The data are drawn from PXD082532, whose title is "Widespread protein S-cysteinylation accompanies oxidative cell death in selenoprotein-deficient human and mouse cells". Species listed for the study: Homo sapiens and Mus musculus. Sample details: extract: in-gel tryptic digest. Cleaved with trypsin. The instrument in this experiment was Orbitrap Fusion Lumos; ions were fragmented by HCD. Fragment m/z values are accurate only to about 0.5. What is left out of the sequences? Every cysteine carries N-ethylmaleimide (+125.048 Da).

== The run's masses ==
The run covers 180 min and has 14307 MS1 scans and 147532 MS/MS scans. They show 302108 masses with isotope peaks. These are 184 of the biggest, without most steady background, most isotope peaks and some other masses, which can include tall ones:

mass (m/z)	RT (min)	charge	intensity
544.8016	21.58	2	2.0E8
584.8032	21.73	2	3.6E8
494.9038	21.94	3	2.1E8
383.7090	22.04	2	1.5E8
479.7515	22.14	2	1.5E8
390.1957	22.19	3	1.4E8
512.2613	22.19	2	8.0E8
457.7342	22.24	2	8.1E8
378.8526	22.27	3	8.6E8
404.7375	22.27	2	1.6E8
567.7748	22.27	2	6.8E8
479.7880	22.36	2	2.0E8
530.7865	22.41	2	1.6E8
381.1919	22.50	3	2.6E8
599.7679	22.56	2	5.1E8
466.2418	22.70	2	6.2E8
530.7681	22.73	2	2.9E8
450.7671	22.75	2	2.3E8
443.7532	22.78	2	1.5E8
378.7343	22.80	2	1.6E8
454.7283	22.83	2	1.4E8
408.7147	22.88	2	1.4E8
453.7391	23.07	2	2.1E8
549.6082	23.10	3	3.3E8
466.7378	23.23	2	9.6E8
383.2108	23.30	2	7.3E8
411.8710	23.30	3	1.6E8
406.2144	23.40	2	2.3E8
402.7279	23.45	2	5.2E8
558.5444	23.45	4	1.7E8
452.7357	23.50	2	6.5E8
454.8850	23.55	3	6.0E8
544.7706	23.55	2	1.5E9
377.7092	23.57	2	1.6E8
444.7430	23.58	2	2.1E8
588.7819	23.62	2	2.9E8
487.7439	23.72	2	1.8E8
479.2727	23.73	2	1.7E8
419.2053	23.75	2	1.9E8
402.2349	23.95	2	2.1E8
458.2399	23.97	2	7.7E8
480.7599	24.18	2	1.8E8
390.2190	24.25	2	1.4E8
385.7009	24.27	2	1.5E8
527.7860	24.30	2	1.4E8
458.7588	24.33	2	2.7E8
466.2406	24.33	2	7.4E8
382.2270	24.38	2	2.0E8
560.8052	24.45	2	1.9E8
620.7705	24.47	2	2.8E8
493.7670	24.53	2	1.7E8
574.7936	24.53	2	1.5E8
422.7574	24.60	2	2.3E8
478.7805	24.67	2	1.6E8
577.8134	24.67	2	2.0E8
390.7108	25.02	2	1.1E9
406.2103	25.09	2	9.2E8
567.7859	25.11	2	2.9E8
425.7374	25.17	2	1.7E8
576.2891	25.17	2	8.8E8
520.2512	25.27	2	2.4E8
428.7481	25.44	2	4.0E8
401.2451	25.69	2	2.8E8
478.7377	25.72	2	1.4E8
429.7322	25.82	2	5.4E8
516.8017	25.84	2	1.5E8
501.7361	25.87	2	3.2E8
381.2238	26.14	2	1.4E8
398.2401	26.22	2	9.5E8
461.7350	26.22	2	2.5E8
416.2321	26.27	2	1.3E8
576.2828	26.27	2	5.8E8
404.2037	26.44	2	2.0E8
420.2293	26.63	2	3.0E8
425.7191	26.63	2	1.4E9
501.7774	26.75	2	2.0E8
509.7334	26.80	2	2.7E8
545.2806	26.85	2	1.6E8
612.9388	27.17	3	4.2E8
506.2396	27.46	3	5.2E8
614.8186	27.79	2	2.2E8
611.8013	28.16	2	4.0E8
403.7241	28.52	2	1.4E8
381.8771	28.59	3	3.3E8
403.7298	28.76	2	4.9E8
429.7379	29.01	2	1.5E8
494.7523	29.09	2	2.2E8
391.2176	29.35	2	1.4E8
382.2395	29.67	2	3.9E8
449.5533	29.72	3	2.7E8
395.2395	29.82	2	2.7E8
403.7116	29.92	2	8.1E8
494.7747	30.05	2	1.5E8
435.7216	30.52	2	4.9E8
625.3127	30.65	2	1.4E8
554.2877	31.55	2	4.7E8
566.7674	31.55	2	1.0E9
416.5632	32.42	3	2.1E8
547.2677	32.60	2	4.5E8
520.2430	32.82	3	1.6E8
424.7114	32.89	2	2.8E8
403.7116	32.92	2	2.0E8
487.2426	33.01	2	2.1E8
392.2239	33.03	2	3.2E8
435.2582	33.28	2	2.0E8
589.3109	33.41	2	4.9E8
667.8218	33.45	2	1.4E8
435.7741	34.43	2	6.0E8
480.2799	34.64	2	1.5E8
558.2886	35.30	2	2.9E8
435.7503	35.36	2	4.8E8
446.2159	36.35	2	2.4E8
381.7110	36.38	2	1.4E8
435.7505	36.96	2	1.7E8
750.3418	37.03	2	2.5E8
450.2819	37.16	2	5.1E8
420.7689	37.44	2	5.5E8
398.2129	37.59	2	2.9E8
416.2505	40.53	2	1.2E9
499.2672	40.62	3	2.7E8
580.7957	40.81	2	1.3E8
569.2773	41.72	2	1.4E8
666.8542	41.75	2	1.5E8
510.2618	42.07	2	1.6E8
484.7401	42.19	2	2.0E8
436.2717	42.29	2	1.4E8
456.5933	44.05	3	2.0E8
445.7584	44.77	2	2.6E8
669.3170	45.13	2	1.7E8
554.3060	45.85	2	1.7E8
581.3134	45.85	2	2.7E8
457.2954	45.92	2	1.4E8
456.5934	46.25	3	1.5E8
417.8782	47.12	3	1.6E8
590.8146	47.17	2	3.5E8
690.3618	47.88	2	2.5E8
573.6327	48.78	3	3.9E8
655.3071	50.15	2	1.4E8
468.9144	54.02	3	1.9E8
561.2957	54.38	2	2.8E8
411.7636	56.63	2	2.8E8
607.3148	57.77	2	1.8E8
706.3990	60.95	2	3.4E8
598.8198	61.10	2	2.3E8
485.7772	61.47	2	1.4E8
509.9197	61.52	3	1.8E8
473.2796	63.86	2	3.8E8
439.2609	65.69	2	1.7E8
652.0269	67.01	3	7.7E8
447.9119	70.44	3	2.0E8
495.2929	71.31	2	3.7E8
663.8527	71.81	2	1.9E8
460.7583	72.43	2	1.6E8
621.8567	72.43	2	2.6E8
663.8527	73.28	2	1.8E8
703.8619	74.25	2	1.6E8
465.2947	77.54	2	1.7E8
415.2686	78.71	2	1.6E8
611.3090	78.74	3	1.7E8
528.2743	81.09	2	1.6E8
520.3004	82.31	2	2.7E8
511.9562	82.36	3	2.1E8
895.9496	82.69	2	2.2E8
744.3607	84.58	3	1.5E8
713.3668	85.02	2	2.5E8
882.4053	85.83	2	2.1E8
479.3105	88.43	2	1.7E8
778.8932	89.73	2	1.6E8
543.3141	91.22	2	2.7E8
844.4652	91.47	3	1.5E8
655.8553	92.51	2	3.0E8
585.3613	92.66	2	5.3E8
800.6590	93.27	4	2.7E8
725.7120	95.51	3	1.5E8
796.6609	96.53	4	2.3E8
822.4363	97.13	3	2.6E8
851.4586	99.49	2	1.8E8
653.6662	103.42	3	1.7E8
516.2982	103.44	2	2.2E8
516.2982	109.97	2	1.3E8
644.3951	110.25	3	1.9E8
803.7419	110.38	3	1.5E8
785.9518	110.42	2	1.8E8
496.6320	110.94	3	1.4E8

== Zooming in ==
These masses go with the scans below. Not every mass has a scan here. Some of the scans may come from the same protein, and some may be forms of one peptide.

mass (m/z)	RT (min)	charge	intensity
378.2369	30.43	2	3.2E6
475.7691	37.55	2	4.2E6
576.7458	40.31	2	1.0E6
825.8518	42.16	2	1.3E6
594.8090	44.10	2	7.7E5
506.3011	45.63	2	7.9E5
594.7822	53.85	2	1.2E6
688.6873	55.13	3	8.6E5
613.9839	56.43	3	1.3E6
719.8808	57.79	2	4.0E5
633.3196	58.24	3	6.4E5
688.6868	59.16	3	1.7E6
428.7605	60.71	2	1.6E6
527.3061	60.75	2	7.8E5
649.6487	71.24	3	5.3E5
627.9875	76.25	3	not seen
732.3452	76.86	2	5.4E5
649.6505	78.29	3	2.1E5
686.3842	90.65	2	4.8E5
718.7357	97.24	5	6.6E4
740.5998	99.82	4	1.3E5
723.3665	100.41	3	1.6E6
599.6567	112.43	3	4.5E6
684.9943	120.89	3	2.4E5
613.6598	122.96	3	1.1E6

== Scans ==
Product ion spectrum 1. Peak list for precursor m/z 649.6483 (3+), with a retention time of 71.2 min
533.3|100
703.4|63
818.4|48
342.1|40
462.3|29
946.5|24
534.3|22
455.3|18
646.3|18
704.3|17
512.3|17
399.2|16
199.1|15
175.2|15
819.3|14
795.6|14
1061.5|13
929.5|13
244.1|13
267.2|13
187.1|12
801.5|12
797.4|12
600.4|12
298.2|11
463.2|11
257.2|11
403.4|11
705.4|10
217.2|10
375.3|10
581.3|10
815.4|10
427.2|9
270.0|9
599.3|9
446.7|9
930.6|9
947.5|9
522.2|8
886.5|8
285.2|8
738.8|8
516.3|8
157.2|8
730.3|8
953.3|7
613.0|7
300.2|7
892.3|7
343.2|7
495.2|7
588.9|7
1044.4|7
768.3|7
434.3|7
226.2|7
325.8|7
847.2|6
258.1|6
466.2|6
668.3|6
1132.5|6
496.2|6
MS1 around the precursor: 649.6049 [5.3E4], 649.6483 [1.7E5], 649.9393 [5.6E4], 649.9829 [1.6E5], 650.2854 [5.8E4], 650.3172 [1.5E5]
Interpreted peaks: 157.2 -> y1-H2O | 175.2 -> y1 | 257.2 -> a2 or y2-NH3 | 267.2 -> b2-H2O or y5^2 | 285.2 -> b2 | 300.2 -> b6^2 | 342.1 -> b3 | 375.3 -> y3 | 455.3 -> b4 | 462.3 -> y4 | 463.2 -> y4 isotope | 512.3 -> b5 | 516.3 -> y5-NH3 | 533.3 -> y5 | 534.3 -> y5 isotope | 581.3 -> b6-H2O | 599.3 -> b6 | 646.3 -> y6 | 668.3 -> b7-H2O | 703.4 -> y7 | 704.3 -> y7 isotope | 797.4 -> b8-H2O | 801.5 -> y8-NH3 | 815.4 -> b8 | 818.4 -> y8 | 819.3 -> y8 isotope | 886.5 -> b9 | 929.5 -> y9-NH3 | 930.6 -> y9-NH3 isotope | 946.5 -> y9 | 947.5 -> y9 isotope | 1061.5 -> y10 | 1132.5 -> y11
Best candidate: (ac)-LEGLGSSEADQDGLASTVR
Confidence in the match: 85%
Protein: Cytoskeleton-associated protein 4 (CKAP4, Q07065, Homo sapiens)

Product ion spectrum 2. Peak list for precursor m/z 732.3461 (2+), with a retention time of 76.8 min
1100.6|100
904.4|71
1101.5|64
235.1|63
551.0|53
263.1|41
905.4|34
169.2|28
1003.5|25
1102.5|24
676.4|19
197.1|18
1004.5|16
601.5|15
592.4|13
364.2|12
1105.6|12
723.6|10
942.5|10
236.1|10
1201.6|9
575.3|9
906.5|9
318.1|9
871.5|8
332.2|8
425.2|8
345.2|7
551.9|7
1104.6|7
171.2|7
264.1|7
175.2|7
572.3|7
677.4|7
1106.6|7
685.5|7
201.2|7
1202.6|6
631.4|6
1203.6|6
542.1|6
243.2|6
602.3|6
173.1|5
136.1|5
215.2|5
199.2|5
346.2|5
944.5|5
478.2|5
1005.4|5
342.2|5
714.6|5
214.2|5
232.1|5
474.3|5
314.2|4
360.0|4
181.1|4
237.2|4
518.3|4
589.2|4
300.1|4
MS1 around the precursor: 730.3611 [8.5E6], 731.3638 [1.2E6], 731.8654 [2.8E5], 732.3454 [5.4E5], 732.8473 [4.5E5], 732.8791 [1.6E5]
Interpreted peaks: 175.2 -> y1 | 214.2 -> y2-H2O | 215.2 -> y2-NH3 | 232.1 -> y2 | 235.1 -> a2 | 263.1 -> b2 | 345.2 -> y3 | 364.2 -> b3 | 474.3 -> y4 | 551.0 -> y9^2 | 575.3 -> y5 | 592.4 -> y10-H2O^2 | 601.5 -> y10^2 | 676.4 -> y6 | 677.4 -> y6 isotope | 723.6 -> parent-H2O^2 | 871.5 -> b7-H2O | 904.4 -> y7 | 905.4 -> y7 isotope | 1003.5 -> y8 | 1004.5 -> y8 isotope | 1100.6 -> y9 | 1101.5 -> y9 isotope | 1201.6 -> y10 | 1202.6 -> y10 isotope
Best candidate: DFTPVCTTELGR
Confidence in the match: 99%
Protein: Peroxiredoxin-6 (PRDX6, P30041, Homo sapiens)

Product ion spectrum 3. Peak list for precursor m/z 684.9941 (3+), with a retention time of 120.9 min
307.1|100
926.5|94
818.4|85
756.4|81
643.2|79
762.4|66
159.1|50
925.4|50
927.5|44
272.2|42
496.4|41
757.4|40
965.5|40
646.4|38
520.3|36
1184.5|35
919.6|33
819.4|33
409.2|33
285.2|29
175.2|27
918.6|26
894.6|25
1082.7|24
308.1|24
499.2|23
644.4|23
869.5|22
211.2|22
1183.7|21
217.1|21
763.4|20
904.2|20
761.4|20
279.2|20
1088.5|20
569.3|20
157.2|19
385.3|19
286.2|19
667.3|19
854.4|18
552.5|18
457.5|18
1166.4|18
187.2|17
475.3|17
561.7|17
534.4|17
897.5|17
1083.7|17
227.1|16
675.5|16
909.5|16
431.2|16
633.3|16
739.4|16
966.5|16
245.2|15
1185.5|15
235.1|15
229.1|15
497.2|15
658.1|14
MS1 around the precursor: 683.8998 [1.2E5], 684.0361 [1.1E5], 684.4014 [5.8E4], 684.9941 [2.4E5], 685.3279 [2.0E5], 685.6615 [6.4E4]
Interpreted peaks: 157.2 -> y1-H2O | 159.1 -> W immonium | 175.2 -> y1 | 272.2 -> y2 | 285.2 -> b2 | 409.2 -> y3 | 496.4 -> y4 | 497.2 -> y4 isotope | 569.3 -> b4 | 643.2 -> y5 | 644.4 -> y5 isotope | 658.1 -> y11^2 | 739.4 -> b6 or y6-NH3 | 756.4 -> y6 | 757.4 -> y6 isotope | 854.4 -> b7 | 869.5 -> y7 | 909.5 -> y8-NH3 | 926.5 -> y8 | 927.5 -> y8 isotope | 1184.5 -> b10 | 1185.5 -> b10 isotope
Best candidate: FHDFLGDSWGILFSHPR, carrying a sodium ion in place of a proton (+21.982 Da) at an undetermined site
Confidence in the match: 90%
Protein: Peroxiredoxin-6 (PRDX6, P30041, Homo sapiens)

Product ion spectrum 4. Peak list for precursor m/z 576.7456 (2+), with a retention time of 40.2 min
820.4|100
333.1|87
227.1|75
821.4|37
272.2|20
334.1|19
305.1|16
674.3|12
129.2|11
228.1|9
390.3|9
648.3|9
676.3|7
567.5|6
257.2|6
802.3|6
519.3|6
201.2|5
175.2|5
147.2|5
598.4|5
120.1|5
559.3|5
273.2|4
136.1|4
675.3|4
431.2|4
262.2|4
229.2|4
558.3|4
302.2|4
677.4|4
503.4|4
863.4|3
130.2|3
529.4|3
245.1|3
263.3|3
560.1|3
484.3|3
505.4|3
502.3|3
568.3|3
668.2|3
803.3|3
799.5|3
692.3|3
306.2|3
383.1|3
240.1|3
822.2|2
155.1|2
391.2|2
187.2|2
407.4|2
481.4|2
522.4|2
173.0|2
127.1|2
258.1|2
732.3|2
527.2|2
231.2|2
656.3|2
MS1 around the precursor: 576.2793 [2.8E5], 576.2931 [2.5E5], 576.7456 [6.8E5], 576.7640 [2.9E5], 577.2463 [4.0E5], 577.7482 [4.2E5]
Interpreted peaks: 175.2 -> y1 | 201.2 -> b2 | 245.1 -> y2-NH3 | 262.2 -> y2 | 302.2 -> a3 | 333.1 -> y3 | 558.3 -> b5 | 802.3 -> b7-H2O | 803.3 -> b7-H2O isotope | 820.4 -> b7 | 821.4 -> b7 isotope
Best candidate: EAEVEDM(ox)ASR
Confidence in the match: 35%
Protein: Pericentrin (PCNT, O95613, Homo sapiens), if the peptide is right

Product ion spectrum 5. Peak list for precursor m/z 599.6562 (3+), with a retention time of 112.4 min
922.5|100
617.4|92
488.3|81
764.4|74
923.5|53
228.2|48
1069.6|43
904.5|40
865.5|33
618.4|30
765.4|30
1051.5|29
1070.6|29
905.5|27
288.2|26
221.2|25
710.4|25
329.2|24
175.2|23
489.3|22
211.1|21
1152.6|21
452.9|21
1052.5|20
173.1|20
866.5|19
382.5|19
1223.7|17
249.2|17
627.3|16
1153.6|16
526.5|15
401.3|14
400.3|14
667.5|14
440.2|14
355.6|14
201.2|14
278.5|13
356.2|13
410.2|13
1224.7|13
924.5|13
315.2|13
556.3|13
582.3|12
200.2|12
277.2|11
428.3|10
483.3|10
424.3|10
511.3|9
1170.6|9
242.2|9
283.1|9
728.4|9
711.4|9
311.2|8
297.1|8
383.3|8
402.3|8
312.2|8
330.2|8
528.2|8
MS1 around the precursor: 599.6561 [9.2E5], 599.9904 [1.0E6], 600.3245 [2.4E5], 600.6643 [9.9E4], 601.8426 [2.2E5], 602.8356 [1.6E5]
Interpreted peaks: 175.2 -> y1 | 200.2 -> a2 | 201.2 -> y3^2 | 211.1 -> b2-NH3 | 228.2 -> b2 | 288.2 -> y2 | 297.1 -> b3-H2O | 315.2 -> b3 | 400.3 -> a4 | 401.3 -> y3 | 410.2 -> b4-H2O | 428.3 -> b4 | 452.9 -> y8-H2O^2 | 488.3 -> y4 | 489.3 -> y4 isotope | 526.5 -> y9-H2O^2 | 528.2 -> a5 | 556.3 -> b5 | 617.4 -> y5 | 618.4 -> y5 isotope | 627.3 -> b6 | 710.4 -> b7-H2O | 728.4 -> b7 | 764.4 -> y6 | 765.4 -> y6 isotope | 865.5 -> y7 | 866.5 -> y7 isotope | 922.5 -> y8 | 923.5 -> y8 isotope | 1051.5 -> y9-H2O | 1052.5 -> y9-H2O isotope | 1069.6 -> y9 | 1070.6 -> y9 isotope | 1152.6 -> y10-H2O or a11 | 1170.6 -> y10 | 1223.7 -> y11-H2O | 1224.7 -> y11-H2O isotope
Best candidate: VQSLQATFGTFESILR
Confidence in the match: 70%
Next best: VQSLQATFGTFESLLR (confidence 30%)
Protein: Cytoskeleton-associated protein 4 (CKAP4, Q07065, Homo sapiens)

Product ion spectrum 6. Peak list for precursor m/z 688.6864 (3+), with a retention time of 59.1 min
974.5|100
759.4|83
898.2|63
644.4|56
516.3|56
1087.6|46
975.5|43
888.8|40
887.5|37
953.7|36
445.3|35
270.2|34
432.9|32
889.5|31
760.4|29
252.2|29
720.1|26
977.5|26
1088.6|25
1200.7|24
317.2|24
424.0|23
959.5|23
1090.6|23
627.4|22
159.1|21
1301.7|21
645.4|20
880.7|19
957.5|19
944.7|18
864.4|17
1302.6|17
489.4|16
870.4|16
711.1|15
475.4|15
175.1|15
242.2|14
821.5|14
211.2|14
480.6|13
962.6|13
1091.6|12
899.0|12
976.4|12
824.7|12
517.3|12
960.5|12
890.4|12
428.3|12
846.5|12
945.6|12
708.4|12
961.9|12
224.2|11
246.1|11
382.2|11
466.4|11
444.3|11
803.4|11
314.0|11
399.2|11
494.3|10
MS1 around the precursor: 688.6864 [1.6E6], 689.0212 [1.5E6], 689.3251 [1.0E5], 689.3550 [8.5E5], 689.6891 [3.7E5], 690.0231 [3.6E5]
Interpreted peaks: 159.1 -> y3^2 | 175.1 -> y1 | 242.2 -> a2 | 246.1 -> y2 | 252.2 -> b2-H2O | 270.2 -> b2 | 317.2 -> y3 | 382.2 -> b3-NH3 or b6^2 | 399.2 -> b3 | 428.3 -> y4-NH3 | 432.9 -> b7^2 | 444.3 -> y8^2 | 445.3 -> y4 | 489.4 -> b8^2 | 516.3 -> y5 | 517.3 -> y5 isotope | 627.4 -> y6-NH3 | 644.4 -> y6 | 645.4 -> y6 isotope | 711.1 -> b12^2 or y13-H2O^2 | 720.1 -> y13^2 | 759.4 -> y7 | 760.4 -> y7 isotope | 846.5 -> b7-H2O | 864.4 -> b7 | 870.4 -> y8-NH3 | 887.5 -> y8 | 898.2 -> y16^2 | 957.5 -> y9-NH3 | 959.5 -> b8-H2O | 974.5 -> y9 | 975.5 -> y9 isotope | 977.5 -> b8 | 1087.6 -> y10 | 1088.6 -> y10 isotope | 1090.6 -> b9 | 1091.6 -> b9 isotope | 1200.7 -> y11 | 1301.7 -> y12 | 1302.6 -> y12 isotope
Best candidate: (ac)-VQEQVHTLLSQDQAQAAR
Confidence in the match: 55%
Protein: Cytoskeleton-associated protein 4 (CKAP4, Q07065, Homo sapiens), if the peptide is right

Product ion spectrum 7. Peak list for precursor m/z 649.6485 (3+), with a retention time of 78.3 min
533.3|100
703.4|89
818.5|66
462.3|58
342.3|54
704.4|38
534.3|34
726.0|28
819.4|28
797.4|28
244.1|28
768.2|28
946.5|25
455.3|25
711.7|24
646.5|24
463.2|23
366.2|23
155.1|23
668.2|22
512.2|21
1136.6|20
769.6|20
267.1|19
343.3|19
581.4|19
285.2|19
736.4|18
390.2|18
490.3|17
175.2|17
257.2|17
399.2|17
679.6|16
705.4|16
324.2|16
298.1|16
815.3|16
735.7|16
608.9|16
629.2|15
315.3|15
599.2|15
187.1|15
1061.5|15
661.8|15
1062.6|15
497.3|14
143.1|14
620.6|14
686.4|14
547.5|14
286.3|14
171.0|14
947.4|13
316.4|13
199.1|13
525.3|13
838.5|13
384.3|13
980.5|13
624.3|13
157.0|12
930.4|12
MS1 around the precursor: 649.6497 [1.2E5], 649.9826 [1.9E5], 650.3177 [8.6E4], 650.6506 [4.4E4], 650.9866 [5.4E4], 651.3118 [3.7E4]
The same precursor as scan 1, but 7 min later. Recurring here: that scan's y1, y4, y5, y6, y7, y8, y9 and y10.
Interpreted peaks: 175.2 -> y1 | 257.2 -> a2 or y2-NH3 | 267.1 -> b2-H2O or y5^2 | 285.2 -> b2 | 324.2 -> b3-H2O or y6^2 | 342.3 -> b3 | 455.3 -> b4 | 462.3 -> y4 | 463.2 -> y4 isotope | 512.2 -> b5 | 533.3 -> y5 | 534.3 -> y5 isotope | 581.4 -> b6-H2O | 599.2 -> b6 | 646.5 -> y6 | 686.4 -> b7 | 703.4 -> y7 | 704.4 -> y7 isotope | 797.4 -> b8-H2O | 815.3 -> b8 | 818.5 -> y8 | 819.4 -> y8 isotope | 946.5 -> y9 | 947.4 -> y9 isotope | 1061.5 -> y10
Best candidate: (ac)-LEGLGSSEADQDGLASTVR
Confidence in the match: 90%
Protein: Cytoskeleton-associated protein 4 (CKAP4, Q07065, Homo sapiens)

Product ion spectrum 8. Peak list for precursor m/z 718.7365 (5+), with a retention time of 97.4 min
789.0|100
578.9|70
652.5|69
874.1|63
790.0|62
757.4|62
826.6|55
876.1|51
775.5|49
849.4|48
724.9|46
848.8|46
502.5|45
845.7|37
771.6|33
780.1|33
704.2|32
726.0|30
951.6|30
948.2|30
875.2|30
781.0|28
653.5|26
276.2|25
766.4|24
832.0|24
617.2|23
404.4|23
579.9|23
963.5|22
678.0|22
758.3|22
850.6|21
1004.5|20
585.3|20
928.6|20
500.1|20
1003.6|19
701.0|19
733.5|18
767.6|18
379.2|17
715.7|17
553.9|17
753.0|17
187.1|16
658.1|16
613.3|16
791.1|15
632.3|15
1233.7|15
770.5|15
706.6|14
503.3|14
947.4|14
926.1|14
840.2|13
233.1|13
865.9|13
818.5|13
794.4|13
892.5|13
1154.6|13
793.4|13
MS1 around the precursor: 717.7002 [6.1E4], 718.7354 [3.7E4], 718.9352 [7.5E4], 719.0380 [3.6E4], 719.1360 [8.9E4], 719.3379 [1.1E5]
Interpreted peaks: none
Best candidate: no peptide assigned

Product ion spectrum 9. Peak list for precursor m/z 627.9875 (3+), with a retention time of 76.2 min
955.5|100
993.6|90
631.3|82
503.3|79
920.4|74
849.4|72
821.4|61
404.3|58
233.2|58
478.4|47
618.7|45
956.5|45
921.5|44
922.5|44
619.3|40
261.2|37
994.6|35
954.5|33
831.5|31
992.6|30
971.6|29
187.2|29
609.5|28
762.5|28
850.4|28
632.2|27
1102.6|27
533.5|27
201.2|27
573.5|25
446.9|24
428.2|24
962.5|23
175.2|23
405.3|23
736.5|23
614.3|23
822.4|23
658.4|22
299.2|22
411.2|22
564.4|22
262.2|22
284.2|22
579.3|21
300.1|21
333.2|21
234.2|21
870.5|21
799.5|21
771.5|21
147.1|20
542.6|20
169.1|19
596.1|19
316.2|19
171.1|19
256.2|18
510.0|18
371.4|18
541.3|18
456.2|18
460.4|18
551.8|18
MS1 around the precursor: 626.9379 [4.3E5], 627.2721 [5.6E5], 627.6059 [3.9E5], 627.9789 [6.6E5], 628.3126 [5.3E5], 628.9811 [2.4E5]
Interpreted peaks: 175.2 -> y1 | 256.2 -> a2 | 284.2 -> b2 | 333.2 -> y3 | 404.3 -> y4 | 411.2 -> b7^2 | 503.3 -> y5 | 614.3 -> y6-NH3 | 631.3 -> y6 | 632.2 -> y6 isotope | 762.5 -> y7 | 821.4 -> b7 | 822.4 -> b7 isotope | 849.4 -> y8 | 850.4 -> y8 isotope | 920.4 -> b8 | 921.5 -> b8 isotope | 962.5 -> y9 | 1102.6 -> b10-H2O
Best candidate: (ac)-LQHVEDGVLSMQVASAR
Confidence in the match: 50%
Protein: Cytoskeleton-associated protein 4 (CKAP4, Q07065, Homo sapiens), if the peptide is right

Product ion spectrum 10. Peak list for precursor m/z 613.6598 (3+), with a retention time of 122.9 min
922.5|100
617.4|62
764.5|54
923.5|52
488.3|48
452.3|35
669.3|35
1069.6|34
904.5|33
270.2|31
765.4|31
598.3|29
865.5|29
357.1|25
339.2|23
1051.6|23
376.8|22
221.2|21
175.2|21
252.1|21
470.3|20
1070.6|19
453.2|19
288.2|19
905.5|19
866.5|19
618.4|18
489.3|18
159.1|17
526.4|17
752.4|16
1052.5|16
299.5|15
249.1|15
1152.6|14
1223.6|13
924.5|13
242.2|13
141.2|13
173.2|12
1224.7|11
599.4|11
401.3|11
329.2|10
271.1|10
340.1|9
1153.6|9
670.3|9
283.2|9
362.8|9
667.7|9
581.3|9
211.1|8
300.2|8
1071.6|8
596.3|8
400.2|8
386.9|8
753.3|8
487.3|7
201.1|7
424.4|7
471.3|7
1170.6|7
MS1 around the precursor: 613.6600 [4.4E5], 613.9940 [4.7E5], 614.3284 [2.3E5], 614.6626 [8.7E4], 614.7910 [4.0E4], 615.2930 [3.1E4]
Interpreted peaks: 175.2 -> y1 | 201.1 -> y3^2 | 242.2 -> a2 | 252.1 -> b2-H2O | 270.2 -> b2 | 288.2 -> y2 | 329.2 -> a3 | 339.2 -> b3-H2O | 357.1 -> b3 | 401.3 -> y3 | 424.4 -> y7-H2O^2 | 452.3 -> b4-H2O | 470.3 -> b4 | 488.3 -> y4 | 489.3 -> y4 isotope | 526.4 -> y9-H2O^2 | 581.3 -> b5-NH3 | 598.3 -> b5 | 617.4 -> y5 | 618.4 -> y5 isotope | 669.3 -> b6 | 670.3 -> b6 isotope | 752.4 -> b7-H2O | 764.5 -> y6 | 765.4 -> y6 isotope | 865.5 -> y7 | 866.5 -> y7 isotope | 922.5 -> y8 | 923.5 -> y8 isotope | 1051.6 -> y9-H2O | 1052.5 -> y9-H2O isotope | 1069.6 -> y9 | 1070.6 -> y9 isotope | 1152.6 -> y10-H2O | 1153.6 -> y10-H2O isotope | 1170.6 -> y10 | 1223.6 -> y11-H2O | 1224.7 -> y11-H2O isotope
Best candidate: (ac)-VQSLQATFGTFESILR
Confidence in the match: 85%
Protein: Cytoskeleton-associated protein 4 (CKAP4, Q07065, Homo sapiens)

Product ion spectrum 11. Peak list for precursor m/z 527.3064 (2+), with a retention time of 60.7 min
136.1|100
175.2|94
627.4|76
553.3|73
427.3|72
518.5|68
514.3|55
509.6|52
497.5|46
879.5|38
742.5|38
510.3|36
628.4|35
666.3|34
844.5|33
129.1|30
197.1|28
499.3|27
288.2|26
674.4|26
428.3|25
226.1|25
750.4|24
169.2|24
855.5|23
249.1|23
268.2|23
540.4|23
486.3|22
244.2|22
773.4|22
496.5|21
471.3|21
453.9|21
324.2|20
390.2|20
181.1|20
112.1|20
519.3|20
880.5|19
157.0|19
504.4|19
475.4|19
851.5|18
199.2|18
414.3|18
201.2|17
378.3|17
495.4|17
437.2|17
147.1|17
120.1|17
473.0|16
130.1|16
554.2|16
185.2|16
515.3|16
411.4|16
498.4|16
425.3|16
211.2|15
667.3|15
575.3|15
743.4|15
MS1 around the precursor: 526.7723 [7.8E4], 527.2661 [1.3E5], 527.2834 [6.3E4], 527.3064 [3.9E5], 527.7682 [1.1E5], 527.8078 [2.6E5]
Interpreted peaks: 175.2 -> y1 | 199.2 -> b1 | 427.3 -> b3 | 514.3 -> y4 | 515.3 -> y4 isotope | 518.5 -> parent-H2O^2 | 540.4 -> b4 | 627.4 -> y5 | 628.4 -> y5 isotope | 742.5 -> y6 | 743.4 -> y6 isotope | 750.4 -> b6 | 855.5 -> y7 | 879.5 -> b7 | 880.5 -> b7 isotope
Best candidate: (ac)-RLDLPIER
Confidence in the match: 80%
Protein: CTP synthase 1 (CTPS1, P17812, Homo sapiens), if the peptide is right

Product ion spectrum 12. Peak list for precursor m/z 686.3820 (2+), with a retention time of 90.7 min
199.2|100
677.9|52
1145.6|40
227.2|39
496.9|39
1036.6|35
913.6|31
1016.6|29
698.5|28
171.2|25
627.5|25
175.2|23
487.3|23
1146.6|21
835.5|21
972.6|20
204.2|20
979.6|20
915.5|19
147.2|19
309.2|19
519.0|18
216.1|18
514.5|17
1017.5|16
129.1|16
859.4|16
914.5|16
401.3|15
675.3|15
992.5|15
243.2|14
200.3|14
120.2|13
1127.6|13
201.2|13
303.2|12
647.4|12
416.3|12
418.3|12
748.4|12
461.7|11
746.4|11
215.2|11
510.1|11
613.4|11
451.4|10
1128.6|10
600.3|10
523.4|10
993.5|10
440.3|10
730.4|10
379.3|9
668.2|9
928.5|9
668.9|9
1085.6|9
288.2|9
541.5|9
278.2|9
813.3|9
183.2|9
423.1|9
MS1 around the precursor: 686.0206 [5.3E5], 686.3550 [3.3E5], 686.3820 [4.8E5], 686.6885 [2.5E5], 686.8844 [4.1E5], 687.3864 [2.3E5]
Interpreted peaks: 129.1 -> y1-H2O | 147.2 -> y1 | 199.2 -> a2 | 204.2 -> y2 | 227.2 -> b2 | 303.2 -> y3 | 416.3 -> y4 | 487.3 -> y5 | 600.3 -> y6 | 915.5 -> y8 | 928.5 -> a8 | 1016.6 -> y9 | 1017.5 -> y9 isotope | 1127.6 -> y10-H2O | 1145.6 -> y10 | 1146.6 -> y10 isotope
Best candidate: LLETCSIALVGK
Confidence in the match: 99%
Protein: CTP synthase 1 (CTPS1, P17812, Homo sapiens)

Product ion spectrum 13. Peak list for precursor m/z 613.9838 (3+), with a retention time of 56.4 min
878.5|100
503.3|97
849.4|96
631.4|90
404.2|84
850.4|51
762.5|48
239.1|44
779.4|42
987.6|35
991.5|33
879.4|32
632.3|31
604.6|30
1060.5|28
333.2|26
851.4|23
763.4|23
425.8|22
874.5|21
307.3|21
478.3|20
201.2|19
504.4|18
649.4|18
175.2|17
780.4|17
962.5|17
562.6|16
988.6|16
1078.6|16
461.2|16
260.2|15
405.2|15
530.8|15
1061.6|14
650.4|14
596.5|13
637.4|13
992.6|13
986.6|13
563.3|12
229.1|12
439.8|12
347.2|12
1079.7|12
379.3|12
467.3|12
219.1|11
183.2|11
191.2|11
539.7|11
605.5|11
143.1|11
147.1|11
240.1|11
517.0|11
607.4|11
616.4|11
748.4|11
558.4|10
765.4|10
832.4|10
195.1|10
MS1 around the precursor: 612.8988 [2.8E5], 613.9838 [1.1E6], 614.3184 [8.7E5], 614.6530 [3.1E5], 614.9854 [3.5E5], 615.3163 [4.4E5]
Interpreted peaks: 175.2 -> y1 | 229.1 -> y2-NH3 | 333.2 -> y3 | 379.3 -> b3 | 404.2 -> y4 | 405.2 -> y4 isotope | 439.8 -> b8^2 | 461.2 -> b4-NH3 | 478.3 -> b4 | 503.3 -> y5 | 504.4 -> y5 isotope | 596.5 -> b11-H2O^2 | 607.4 -> b5 | 631.4 -> y6 | 632.3 -> y6 isotope | 762.5 -> y7 | 763.4 -> y7 isotope | 779.4 -> b7 | 780.4 -> b7 isotope | 832.4 -> y8-NH3 | 849.4 -> y8 | 850.4 -> y8 isotope | 878.5 -> b8 | 879.4 -> b8 isotope | 962.5 -> y9 | 991.5 -> b9 | 992.6 -> b9 isotope | 1060.5 -> b10-H2O | 1078.6 -> b10 | 1079.7 -> b10 isotope
Best candidate: LQHVEDGVLSMQVASAR
Confidence in the match: 99%
Protein: Cytoskeleton-associated protein 4 (CKAP4, Q07065, Homo sapiens)

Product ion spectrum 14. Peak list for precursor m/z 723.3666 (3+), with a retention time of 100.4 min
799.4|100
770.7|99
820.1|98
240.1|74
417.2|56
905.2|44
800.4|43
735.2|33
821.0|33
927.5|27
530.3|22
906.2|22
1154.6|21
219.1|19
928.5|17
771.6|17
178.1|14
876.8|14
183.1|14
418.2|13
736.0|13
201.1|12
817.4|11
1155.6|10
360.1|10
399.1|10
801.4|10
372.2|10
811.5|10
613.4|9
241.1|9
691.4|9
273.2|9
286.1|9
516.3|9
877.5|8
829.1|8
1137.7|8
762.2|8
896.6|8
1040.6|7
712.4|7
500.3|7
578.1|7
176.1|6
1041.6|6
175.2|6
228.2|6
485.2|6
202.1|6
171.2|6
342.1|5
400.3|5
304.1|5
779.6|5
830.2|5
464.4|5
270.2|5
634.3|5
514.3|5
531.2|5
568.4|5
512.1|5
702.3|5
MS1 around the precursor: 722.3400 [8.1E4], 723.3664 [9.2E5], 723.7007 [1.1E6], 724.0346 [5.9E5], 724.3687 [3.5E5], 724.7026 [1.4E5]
Interpreted peaks: none
Best candidate: no confident match

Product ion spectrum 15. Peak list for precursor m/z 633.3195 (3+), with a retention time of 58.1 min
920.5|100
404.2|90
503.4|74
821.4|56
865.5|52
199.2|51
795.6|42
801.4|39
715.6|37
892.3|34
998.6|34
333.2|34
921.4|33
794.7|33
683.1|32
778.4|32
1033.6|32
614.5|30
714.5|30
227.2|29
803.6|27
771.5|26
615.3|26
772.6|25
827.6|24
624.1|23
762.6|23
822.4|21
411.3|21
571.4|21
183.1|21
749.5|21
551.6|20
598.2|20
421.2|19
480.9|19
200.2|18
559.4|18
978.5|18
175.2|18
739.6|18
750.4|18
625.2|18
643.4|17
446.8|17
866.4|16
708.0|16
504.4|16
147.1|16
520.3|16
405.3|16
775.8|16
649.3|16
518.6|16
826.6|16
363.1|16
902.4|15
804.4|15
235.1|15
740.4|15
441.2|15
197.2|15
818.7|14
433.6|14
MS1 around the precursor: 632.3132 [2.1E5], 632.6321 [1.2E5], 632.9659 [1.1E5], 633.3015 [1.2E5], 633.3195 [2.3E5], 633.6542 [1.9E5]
Relative to scan 13, this peptide measures about 58.01 Da heavier. The peaks in common include that scan's y1, y3, y4 and y5.
Interpreted peaks: 175.2 -> y1 | 333.2 -> y3 | 404.2 -> y4 | 405.3 -> y4 isotope | 411.3 -> b7^2 | 421.2 -> b3 | 433.6 -> y8^2 | 480.9 -> y9-H2O^2 | 503.4 -> y5 | 504.4 -> y5 isotope | 520.3 -> b4 | 649.3 -> b5 | 739.6 -> y14^2 | 778.4 -> y7 | 821.4 -> b7 | 822.4 -> b7 isotope | 865.5 -> y8 | 866.4 -> y8 isotope | 902.4 -> b8-H2O | 920.5 -> b8 | 921.4 -> b8 isotope | 978.5 -> y9 | 1033.6 -> b9
Best candidate: (ac)-LQHVEDGVLSM(ox)QVASAR
Confidence in the match: 80%
Protein: Cytoskeleton-associated protein 4 (CKAP4, Q07065, Homo sapiens), if the peptide is right

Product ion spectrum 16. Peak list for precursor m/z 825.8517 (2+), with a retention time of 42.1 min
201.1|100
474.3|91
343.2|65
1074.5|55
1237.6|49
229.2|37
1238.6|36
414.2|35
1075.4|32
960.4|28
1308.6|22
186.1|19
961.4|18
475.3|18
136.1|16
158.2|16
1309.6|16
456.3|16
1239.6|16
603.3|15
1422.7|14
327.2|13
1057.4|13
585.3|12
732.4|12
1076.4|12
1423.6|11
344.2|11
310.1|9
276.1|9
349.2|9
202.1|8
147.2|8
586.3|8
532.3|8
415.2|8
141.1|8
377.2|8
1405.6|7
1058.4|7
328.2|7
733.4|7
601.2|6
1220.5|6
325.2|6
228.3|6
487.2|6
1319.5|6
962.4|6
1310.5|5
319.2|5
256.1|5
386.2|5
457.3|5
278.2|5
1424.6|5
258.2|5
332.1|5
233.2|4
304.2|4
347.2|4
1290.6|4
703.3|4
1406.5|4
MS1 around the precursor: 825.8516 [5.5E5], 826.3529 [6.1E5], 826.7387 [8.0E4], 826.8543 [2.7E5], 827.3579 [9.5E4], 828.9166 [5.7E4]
Interpreted peaks: 136.1 -> Y immonium | 147.2 -> y1 | 201.1 -> a2 | 229.2 -> b2 | 258.2 -> y2-H2O | 276.1 -> y2 | 325.2 -> b3-H2O | 343.2 -> b3 | 377.2 -> y3 | 386.2 -> a4 | 414.2 -> b4 | 415.2 -> b4 isotope | 456.3 -> y4-H2O | 474.3 -> y4 | 475.3 -> y4 isotope | 585.3 -> y5-H2O | 603.3 -> y5 | 732.4 -> y6 | 733.4 -> y6 isotope | 960.4 -> y7 | 961.4 -> y7 isotope | 1057.4 -> y8-NH3 | 1058.4 -> y8-NH3 isotope | 1074.5 -> y8 | 1075.4 -> y8 isotope | 1220.5 -> y9-NH3 | 1237.6 -> y9 | 1238.6 -> y9 isotope | 1290.6 -> y10-H2O | 1308.6 -> y10 | 1309.6 -> y10 isotope | 1405.6 -> y11-NH3 | 1406.5 -> y11-NH3 isotope | 1422.7 -> y11 | 1423.6 -> y11 isotope
Best candidate: DINAYNCEEPTEK
Confidence in the match: 99%
Protein: Peroxiredoxin-6 (PRDX6, P30041, Homo sapiens)

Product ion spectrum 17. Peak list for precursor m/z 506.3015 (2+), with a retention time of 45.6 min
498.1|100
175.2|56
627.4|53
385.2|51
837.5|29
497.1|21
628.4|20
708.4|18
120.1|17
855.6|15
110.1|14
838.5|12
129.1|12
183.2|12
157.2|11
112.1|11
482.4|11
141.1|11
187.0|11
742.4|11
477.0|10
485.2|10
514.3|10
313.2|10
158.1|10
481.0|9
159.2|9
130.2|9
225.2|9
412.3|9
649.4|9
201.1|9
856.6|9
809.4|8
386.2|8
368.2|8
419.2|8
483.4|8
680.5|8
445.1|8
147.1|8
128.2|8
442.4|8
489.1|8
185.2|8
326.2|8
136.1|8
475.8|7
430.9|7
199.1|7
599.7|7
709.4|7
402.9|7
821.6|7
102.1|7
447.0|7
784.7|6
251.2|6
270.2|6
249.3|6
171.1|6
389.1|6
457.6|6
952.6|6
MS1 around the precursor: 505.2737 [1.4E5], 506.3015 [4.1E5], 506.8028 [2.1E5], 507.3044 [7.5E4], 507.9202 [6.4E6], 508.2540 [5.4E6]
Interpreted peaks: 129.1 -> a1 | 157.2 -> y1-H2O | 175.2 -> y1 | 270.2 -> b2 | 368.2 -> b3-NH3 | 385.2 -> b3 | 386.2 -> b3 isotope | 419.2 -> b7^2 or y7-H2O^2 | 514.3 -> y4 | 627.4 -> y5 | 628.4 -> y5 isotope | 680.5 -> a6 | 708.4 -> b6 | 709.4 -> b6 isotope | 742.4 -> y6 | 837.5 -> b7 | 838.5 -> b7 isotope | 855.6 -> y7 | 856.6 -> y7 isotope
Best candidate: RLDLPIER
Confidence in the match: 99%
Protein: CTP synthase 1 (CTPS1, P17812, Homo sapiens)

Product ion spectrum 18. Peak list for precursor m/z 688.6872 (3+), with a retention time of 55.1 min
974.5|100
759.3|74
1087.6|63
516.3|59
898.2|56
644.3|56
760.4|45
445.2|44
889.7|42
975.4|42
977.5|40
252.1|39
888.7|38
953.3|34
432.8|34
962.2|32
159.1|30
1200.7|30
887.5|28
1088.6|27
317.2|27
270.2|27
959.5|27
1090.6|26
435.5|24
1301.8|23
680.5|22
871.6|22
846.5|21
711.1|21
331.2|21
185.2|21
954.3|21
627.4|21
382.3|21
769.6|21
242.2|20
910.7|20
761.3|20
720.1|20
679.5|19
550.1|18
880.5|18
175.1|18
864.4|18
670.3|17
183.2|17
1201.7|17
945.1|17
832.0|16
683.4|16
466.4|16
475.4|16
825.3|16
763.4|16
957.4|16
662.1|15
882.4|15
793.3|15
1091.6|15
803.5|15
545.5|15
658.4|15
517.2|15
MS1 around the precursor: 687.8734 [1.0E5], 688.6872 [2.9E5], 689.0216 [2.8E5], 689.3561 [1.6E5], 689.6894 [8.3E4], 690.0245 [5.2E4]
Interpreted peaks: 159.1 -> y3^2 | 175.1 -> y1 | 242.2 -> a2 | 252.1 -> b2-H2O | 270.2 -> b2 | 317.2 -> y3 | 382.3 -> b6^2 or b3-NH3 | 432.8 -> b7^2 | 445.2 -> y4 | 516.3 -> y5 | 517.2 -> y5 isotope | 627.4 -> y6-NH3 | 644.3 -> y6 | 711.1 -> b12^2 or y13-H2O^2 | 720.1 -> y13^2 | 759.3 -> y7 | 760.4 -> y7 isotope | 763.4 -> b6 | 769.6 -> y14^2 | 846.5 -> b7-H2O | 864.4 -> b7 | 887.5 -> y8 | 898.2 -> y16^2 | 957.4 -> y9-NH3 | 959.5 -> b8-H2O | 962.2 -> y17^2 | 974.5 -> y9 | 975.4 -> y9 isotope | 977.5 -> b8 | 1087.6 -> y10 | 1088.6 -> y10 isotope | 1090.6 -> b9 | 1091.6 -> b9 isotope | 1200.7 -> y11 | 1201.7 -> y11 isotope | 1301.8 -> y12
Best candidate: (ac)-VQEQVHTLLSQDQAQAAR
Confidence in the match: 45%
Protein: Cytoskeleton-associated protein 4 (CKAP4, Q07065, Homo sapiens), if the peptide is right

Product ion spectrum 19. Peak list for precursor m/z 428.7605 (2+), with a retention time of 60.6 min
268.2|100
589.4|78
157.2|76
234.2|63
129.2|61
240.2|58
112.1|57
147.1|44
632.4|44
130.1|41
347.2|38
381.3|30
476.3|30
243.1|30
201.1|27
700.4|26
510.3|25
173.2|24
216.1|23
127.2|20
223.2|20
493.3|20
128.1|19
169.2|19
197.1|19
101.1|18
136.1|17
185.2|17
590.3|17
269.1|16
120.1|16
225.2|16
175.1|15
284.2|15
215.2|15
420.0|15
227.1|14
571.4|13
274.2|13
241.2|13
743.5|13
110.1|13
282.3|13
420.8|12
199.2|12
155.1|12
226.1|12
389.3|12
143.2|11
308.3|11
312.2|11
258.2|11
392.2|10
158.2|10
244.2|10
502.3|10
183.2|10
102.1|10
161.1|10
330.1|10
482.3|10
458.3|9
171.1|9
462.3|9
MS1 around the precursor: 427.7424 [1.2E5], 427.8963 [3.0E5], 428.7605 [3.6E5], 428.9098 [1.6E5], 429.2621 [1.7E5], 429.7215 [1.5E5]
Interpreted peaks: 129.2 -> y1-H2O | 143.2 -> a1 | 147.1 -> y1 | 216.1 -> y2-H2O | 234.2 -> y2 | 240.2 -> a2 | 268.2 -> b2 | 347.2 -> y3 | 381.3 -> b3 | 420.0 -> parent-H2O^2 | 458.3 -> y4-H2O | 476.3 -> y4 | 493.3 -> b4-NH3 | 510.3 -> b4 | 571.4 -> y5-H2O | 589.4 -> y5 | 590.3 -> y5 isotope
Best candidate: K(ac)PLELSK
Confidence in the match: 60%
Next best: (ac)-KPLELSK (confidence 30%)
Protein: Filamin-A-interacting protein 1 (Filip1, Q9CS72, Mus musculus)

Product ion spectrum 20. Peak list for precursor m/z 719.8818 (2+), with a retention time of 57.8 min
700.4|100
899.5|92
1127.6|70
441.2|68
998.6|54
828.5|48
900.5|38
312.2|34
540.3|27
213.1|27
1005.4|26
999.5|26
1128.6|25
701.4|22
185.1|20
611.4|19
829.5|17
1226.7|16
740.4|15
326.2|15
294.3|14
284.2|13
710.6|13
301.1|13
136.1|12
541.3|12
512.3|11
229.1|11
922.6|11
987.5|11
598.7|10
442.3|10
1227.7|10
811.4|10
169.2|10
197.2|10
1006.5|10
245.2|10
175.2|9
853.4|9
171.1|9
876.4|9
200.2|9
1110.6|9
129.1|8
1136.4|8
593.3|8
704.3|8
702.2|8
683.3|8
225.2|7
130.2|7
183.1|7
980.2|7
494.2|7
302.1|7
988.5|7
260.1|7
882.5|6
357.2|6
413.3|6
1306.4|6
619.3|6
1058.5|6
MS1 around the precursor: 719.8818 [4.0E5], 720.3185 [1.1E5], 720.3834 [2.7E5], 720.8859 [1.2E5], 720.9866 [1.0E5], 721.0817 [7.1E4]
Interpreted peaks: 175.2 -> y1 | 185.1 -> a2 | 213.1 -> b2 | 284.2 -> a3 | 312.2 -> b3 | 413.3 -> a4 | 441.2 -> b4 | 442.3 -> b4 isotope | 512.3 -> a5 | 540.3 -> b5 | 541.3 -> b5 isotope | 593.3 -> b6-H2O | 611.4 -> b6 | 683.3 -> y6-NH3 | 700.4 -> y6 | 701.4 -> y6 isotope | 811.4 -> y7-NH3 | 828.5 -> y7 | 829.5 -> y7 isotope | 882.5 -> y8-NH3 | 899.5 -> y8 | 900.5 -> y8 isotope | 998.6 -> y9 | 999.5 -> y9 isotope | 1110.6 -> y10-NH3 | 1127.6 -> y10 | 1128.6 -> y10 isotope | 1226.7 -> y11 | 1227.7 -> y11 isotope
Best candidate: DPVEVAQPSEVLR
Confidence in the match: 99%
Protein: ETS-related transcription factor Elf-1 (ELF1, P32519, Homo sapiens)

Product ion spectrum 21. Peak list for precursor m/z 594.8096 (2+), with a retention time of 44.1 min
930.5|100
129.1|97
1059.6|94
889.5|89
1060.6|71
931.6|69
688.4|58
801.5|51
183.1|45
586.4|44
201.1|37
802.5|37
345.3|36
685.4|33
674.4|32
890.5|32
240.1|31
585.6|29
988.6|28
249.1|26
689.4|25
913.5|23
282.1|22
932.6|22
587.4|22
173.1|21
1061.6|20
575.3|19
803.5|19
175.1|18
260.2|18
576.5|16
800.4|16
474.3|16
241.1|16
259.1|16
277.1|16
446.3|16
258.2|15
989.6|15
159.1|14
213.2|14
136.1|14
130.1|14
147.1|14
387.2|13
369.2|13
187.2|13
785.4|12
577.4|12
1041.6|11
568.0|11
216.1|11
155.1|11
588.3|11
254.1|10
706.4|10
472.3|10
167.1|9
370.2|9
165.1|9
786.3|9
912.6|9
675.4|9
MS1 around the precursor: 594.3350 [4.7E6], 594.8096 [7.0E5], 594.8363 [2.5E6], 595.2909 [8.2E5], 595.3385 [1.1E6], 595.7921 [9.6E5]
Interpreted peaks: 129.1 -> y1-H2O | 147.1 -> y1 | 173.1 -> a2 | 183.1 -> b2-H2O | 201.1 -> b2 | 260.2 -> y2 | 282.1 -> b3-H2O | 369.2 -> b4-H2O | 387.2 -> b4 | 446.3 -> y4 | 575.3 -> y5 | 674.4 -> y6 | 675.4 -> y6 isotope | 802.5 -> y7 | 803.5 -> y7 isotope | 889.5 -> y8 | 890.5 -> y8 isotope | 988.6 -> y9 | 989.6 -> y9 isotope
Best candidate: (ac)-ASVSQVEADLK
Confidence in the match: 80%
Protein: Cytoskeleton-associated protein 4 (CKAP4, Q07065, Homo sapiens), if the peptide is right

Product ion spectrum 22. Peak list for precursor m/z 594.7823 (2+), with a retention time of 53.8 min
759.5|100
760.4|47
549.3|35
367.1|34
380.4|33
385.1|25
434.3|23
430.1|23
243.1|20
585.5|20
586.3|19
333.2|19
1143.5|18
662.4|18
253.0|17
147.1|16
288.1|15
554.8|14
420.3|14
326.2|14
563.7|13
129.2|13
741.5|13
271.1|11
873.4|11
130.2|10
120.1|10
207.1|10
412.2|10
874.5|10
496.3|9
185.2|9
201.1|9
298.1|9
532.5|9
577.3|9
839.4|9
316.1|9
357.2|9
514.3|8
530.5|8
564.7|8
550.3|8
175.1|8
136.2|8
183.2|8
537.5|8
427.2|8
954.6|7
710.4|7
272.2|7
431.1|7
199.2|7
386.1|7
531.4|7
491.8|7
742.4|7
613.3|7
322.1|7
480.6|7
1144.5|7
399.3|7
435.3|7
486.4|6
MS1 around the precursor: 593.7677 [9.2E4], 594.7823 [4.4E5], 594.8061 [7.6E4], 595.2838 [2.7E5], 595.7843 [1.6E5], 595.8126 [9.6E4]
Interpreted peaks: 129.2 -> y1-H2O | 147.1 -> y1 | 201.1 -> a1 | 288.1 -> a2 | 298.1 -> b2-H2O | 316.1 -> b2 | 333.2 -> y3 | 380.4 -> y7^2 | 412.2 -> b3-H2O | 430.1 -> b3 | 431.1 -> b3 isotope | 434.3 -> y4 | 435.3 -> y4 isotope | 549.3 -> y5 | 550.3 -> y5 isotope | 662.4 -> y6 | 741.5 -> y7-H2O | 759.5 -> y7 | 760.4 -> y7 isotope | 839.4 -> b7-NH3 | 873.4 -> y8
Best candidate: CSNPLDTSVK
Confidence in the match: 99%
Protein: CTP synthase 1 (CTPS1, P17812, Homo sapiens)

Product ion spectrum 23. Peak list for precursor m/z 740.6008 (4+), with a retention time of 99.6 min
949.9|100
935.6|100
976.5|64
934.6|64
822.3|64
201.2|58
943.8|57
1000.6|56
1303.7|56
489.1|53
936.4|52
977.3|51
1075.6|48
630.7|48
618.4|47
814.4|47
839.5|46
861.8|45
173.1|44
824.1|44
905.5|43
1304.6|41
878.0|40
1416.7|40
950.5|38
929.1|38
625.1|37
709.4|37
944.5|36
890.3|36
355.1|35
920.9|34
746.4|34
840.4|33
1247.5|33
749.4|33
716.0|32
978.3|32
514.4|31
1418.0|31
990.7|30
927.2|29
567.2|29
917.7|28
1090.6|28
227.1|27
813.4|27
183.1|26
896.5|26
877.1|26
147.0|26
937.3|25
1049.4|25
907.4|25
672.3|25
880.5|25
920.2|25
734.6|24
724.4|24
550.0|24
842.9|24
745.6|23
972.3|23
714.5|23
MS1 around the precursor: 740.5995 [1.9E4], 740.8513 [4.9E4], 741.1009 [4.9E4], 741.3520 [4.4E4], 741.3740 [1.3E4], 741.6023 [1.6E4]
Interpreted peaks: 183.1 -> b2-H2O | 201.2 -> b2 | 724.4 -> y6 | 813.4 -> y13-H2O^2 | 839.5 -> y7 | 935.6 -> y15^2 | 976.5 -> y8 | 1049.4 -> y17^2 | 1075.6 -> y9 | 1303.7 -> y10 | 1304.6 -> y10 isotope | 1416.7 -> y11
Best candidate: ISM(ox)FCHVEPEQVICVHDVSSIYR picked at isotope +2
Confidence in the match: 99%
Protein: CTP synthase 1 (CTPS1, P17812, Homo sapiens)

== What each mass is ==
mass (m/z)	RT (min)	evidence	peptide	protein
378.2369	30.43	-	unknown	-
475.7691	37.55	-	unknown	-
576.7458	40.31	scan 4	EAEVEDM(ox)ASR (only a guess)	PCNT, if the peptide is right
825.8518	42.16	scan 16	DINAYNCEEPTEK	PRDX6
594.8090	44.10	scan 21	(ac)-ASVSQVEADLK (uncertain)	CKAP4, if the peptide is right
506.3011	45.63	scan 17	RLDLPIER	CTPS1
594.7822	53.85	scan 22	CSNPLDTSVK	CTPS1
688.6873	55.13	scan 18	(ac)-VQEQVHTLLSQDQAQAAR (only a guess)	CKAP4, if the peptide is right
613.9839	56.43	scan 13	LQHVEDGVLSMQVASAR	CKAP4
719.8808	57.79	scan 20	DPVEVAQPSEVLR	ELF1
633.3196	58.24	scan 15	(ac)-LQHVEDGVLSM(ox)QVASAR (uncertain)	CKAP4, if the peptide is right
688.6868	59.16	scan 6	(ac)-VQEQVHTLLSQDQAQAAR (uncertain)	CKAP4, if the peptide is right
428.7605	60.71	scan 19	K(ac)PLELSK (site uncertain)	Filip1
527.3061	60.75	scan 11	(ac)-RLDLPIER (uncertain)	CTPS1, if the peptide is right
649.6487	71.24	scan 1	(ac)-LEGLGSSEADQDGLASTVR	CKAP4
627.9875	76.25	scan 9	(ac)-LQHVEDGVLSMQVASAR (uncertain)	CKAP4, if the peptide is right
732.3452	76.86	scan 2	DFTPVCTTELGR	PRDX6
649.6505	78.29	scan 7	(ac)-LEGLGSSEADQDGLASTVR	CKAP4
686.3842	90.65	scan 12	LLETCSIALVGK	CTPS1
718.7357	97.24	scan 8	unknown	-
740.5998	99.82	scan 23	ISM(ox)FCHVEPEQVICVHDVSSIYR picked at isotope +2	CTPS1
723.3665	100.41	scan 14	unknown	-
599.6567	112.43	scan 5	VQSLQATFGTFESILR (I or L uncertain)	CKAP4
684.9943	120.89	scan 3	FHDFLGDSWGILFSHPR with a sodium ion in place of a proton (+21.982 Da) (unlocalised)	PRDX6
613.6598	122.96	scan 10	(ac)-VQSLQATFGTFESILR	CKAP4

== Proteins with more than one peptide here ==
- Scans 1, 5, 7, 10 and 13: 3 peptides of Cytoskeleton-associated protein 4 (CKAP4, Q07065, Homo sapiens). These scans cover residues 162-177, 413-429 and 455-473 of its 602 residues. Scans 6, 9, 15, 18 and 21 may belong here too.
- Scans 2, 3 and 16: 3 peptides of Peroxiredoxin-6 (PRDX6, P30041, Homo sapiens). These scans cover residues 25-53 and 85-97 of its 224 residues.
- Scans 12, 17, 22 and 23: 4 peptides of CTP synthase 1 (CTPS1, P17812, Homo sapiens). These scans cover residues 218-227, 230-252, 269-276 and 295-306 of its 591 residues. Scan 11 may belong here too.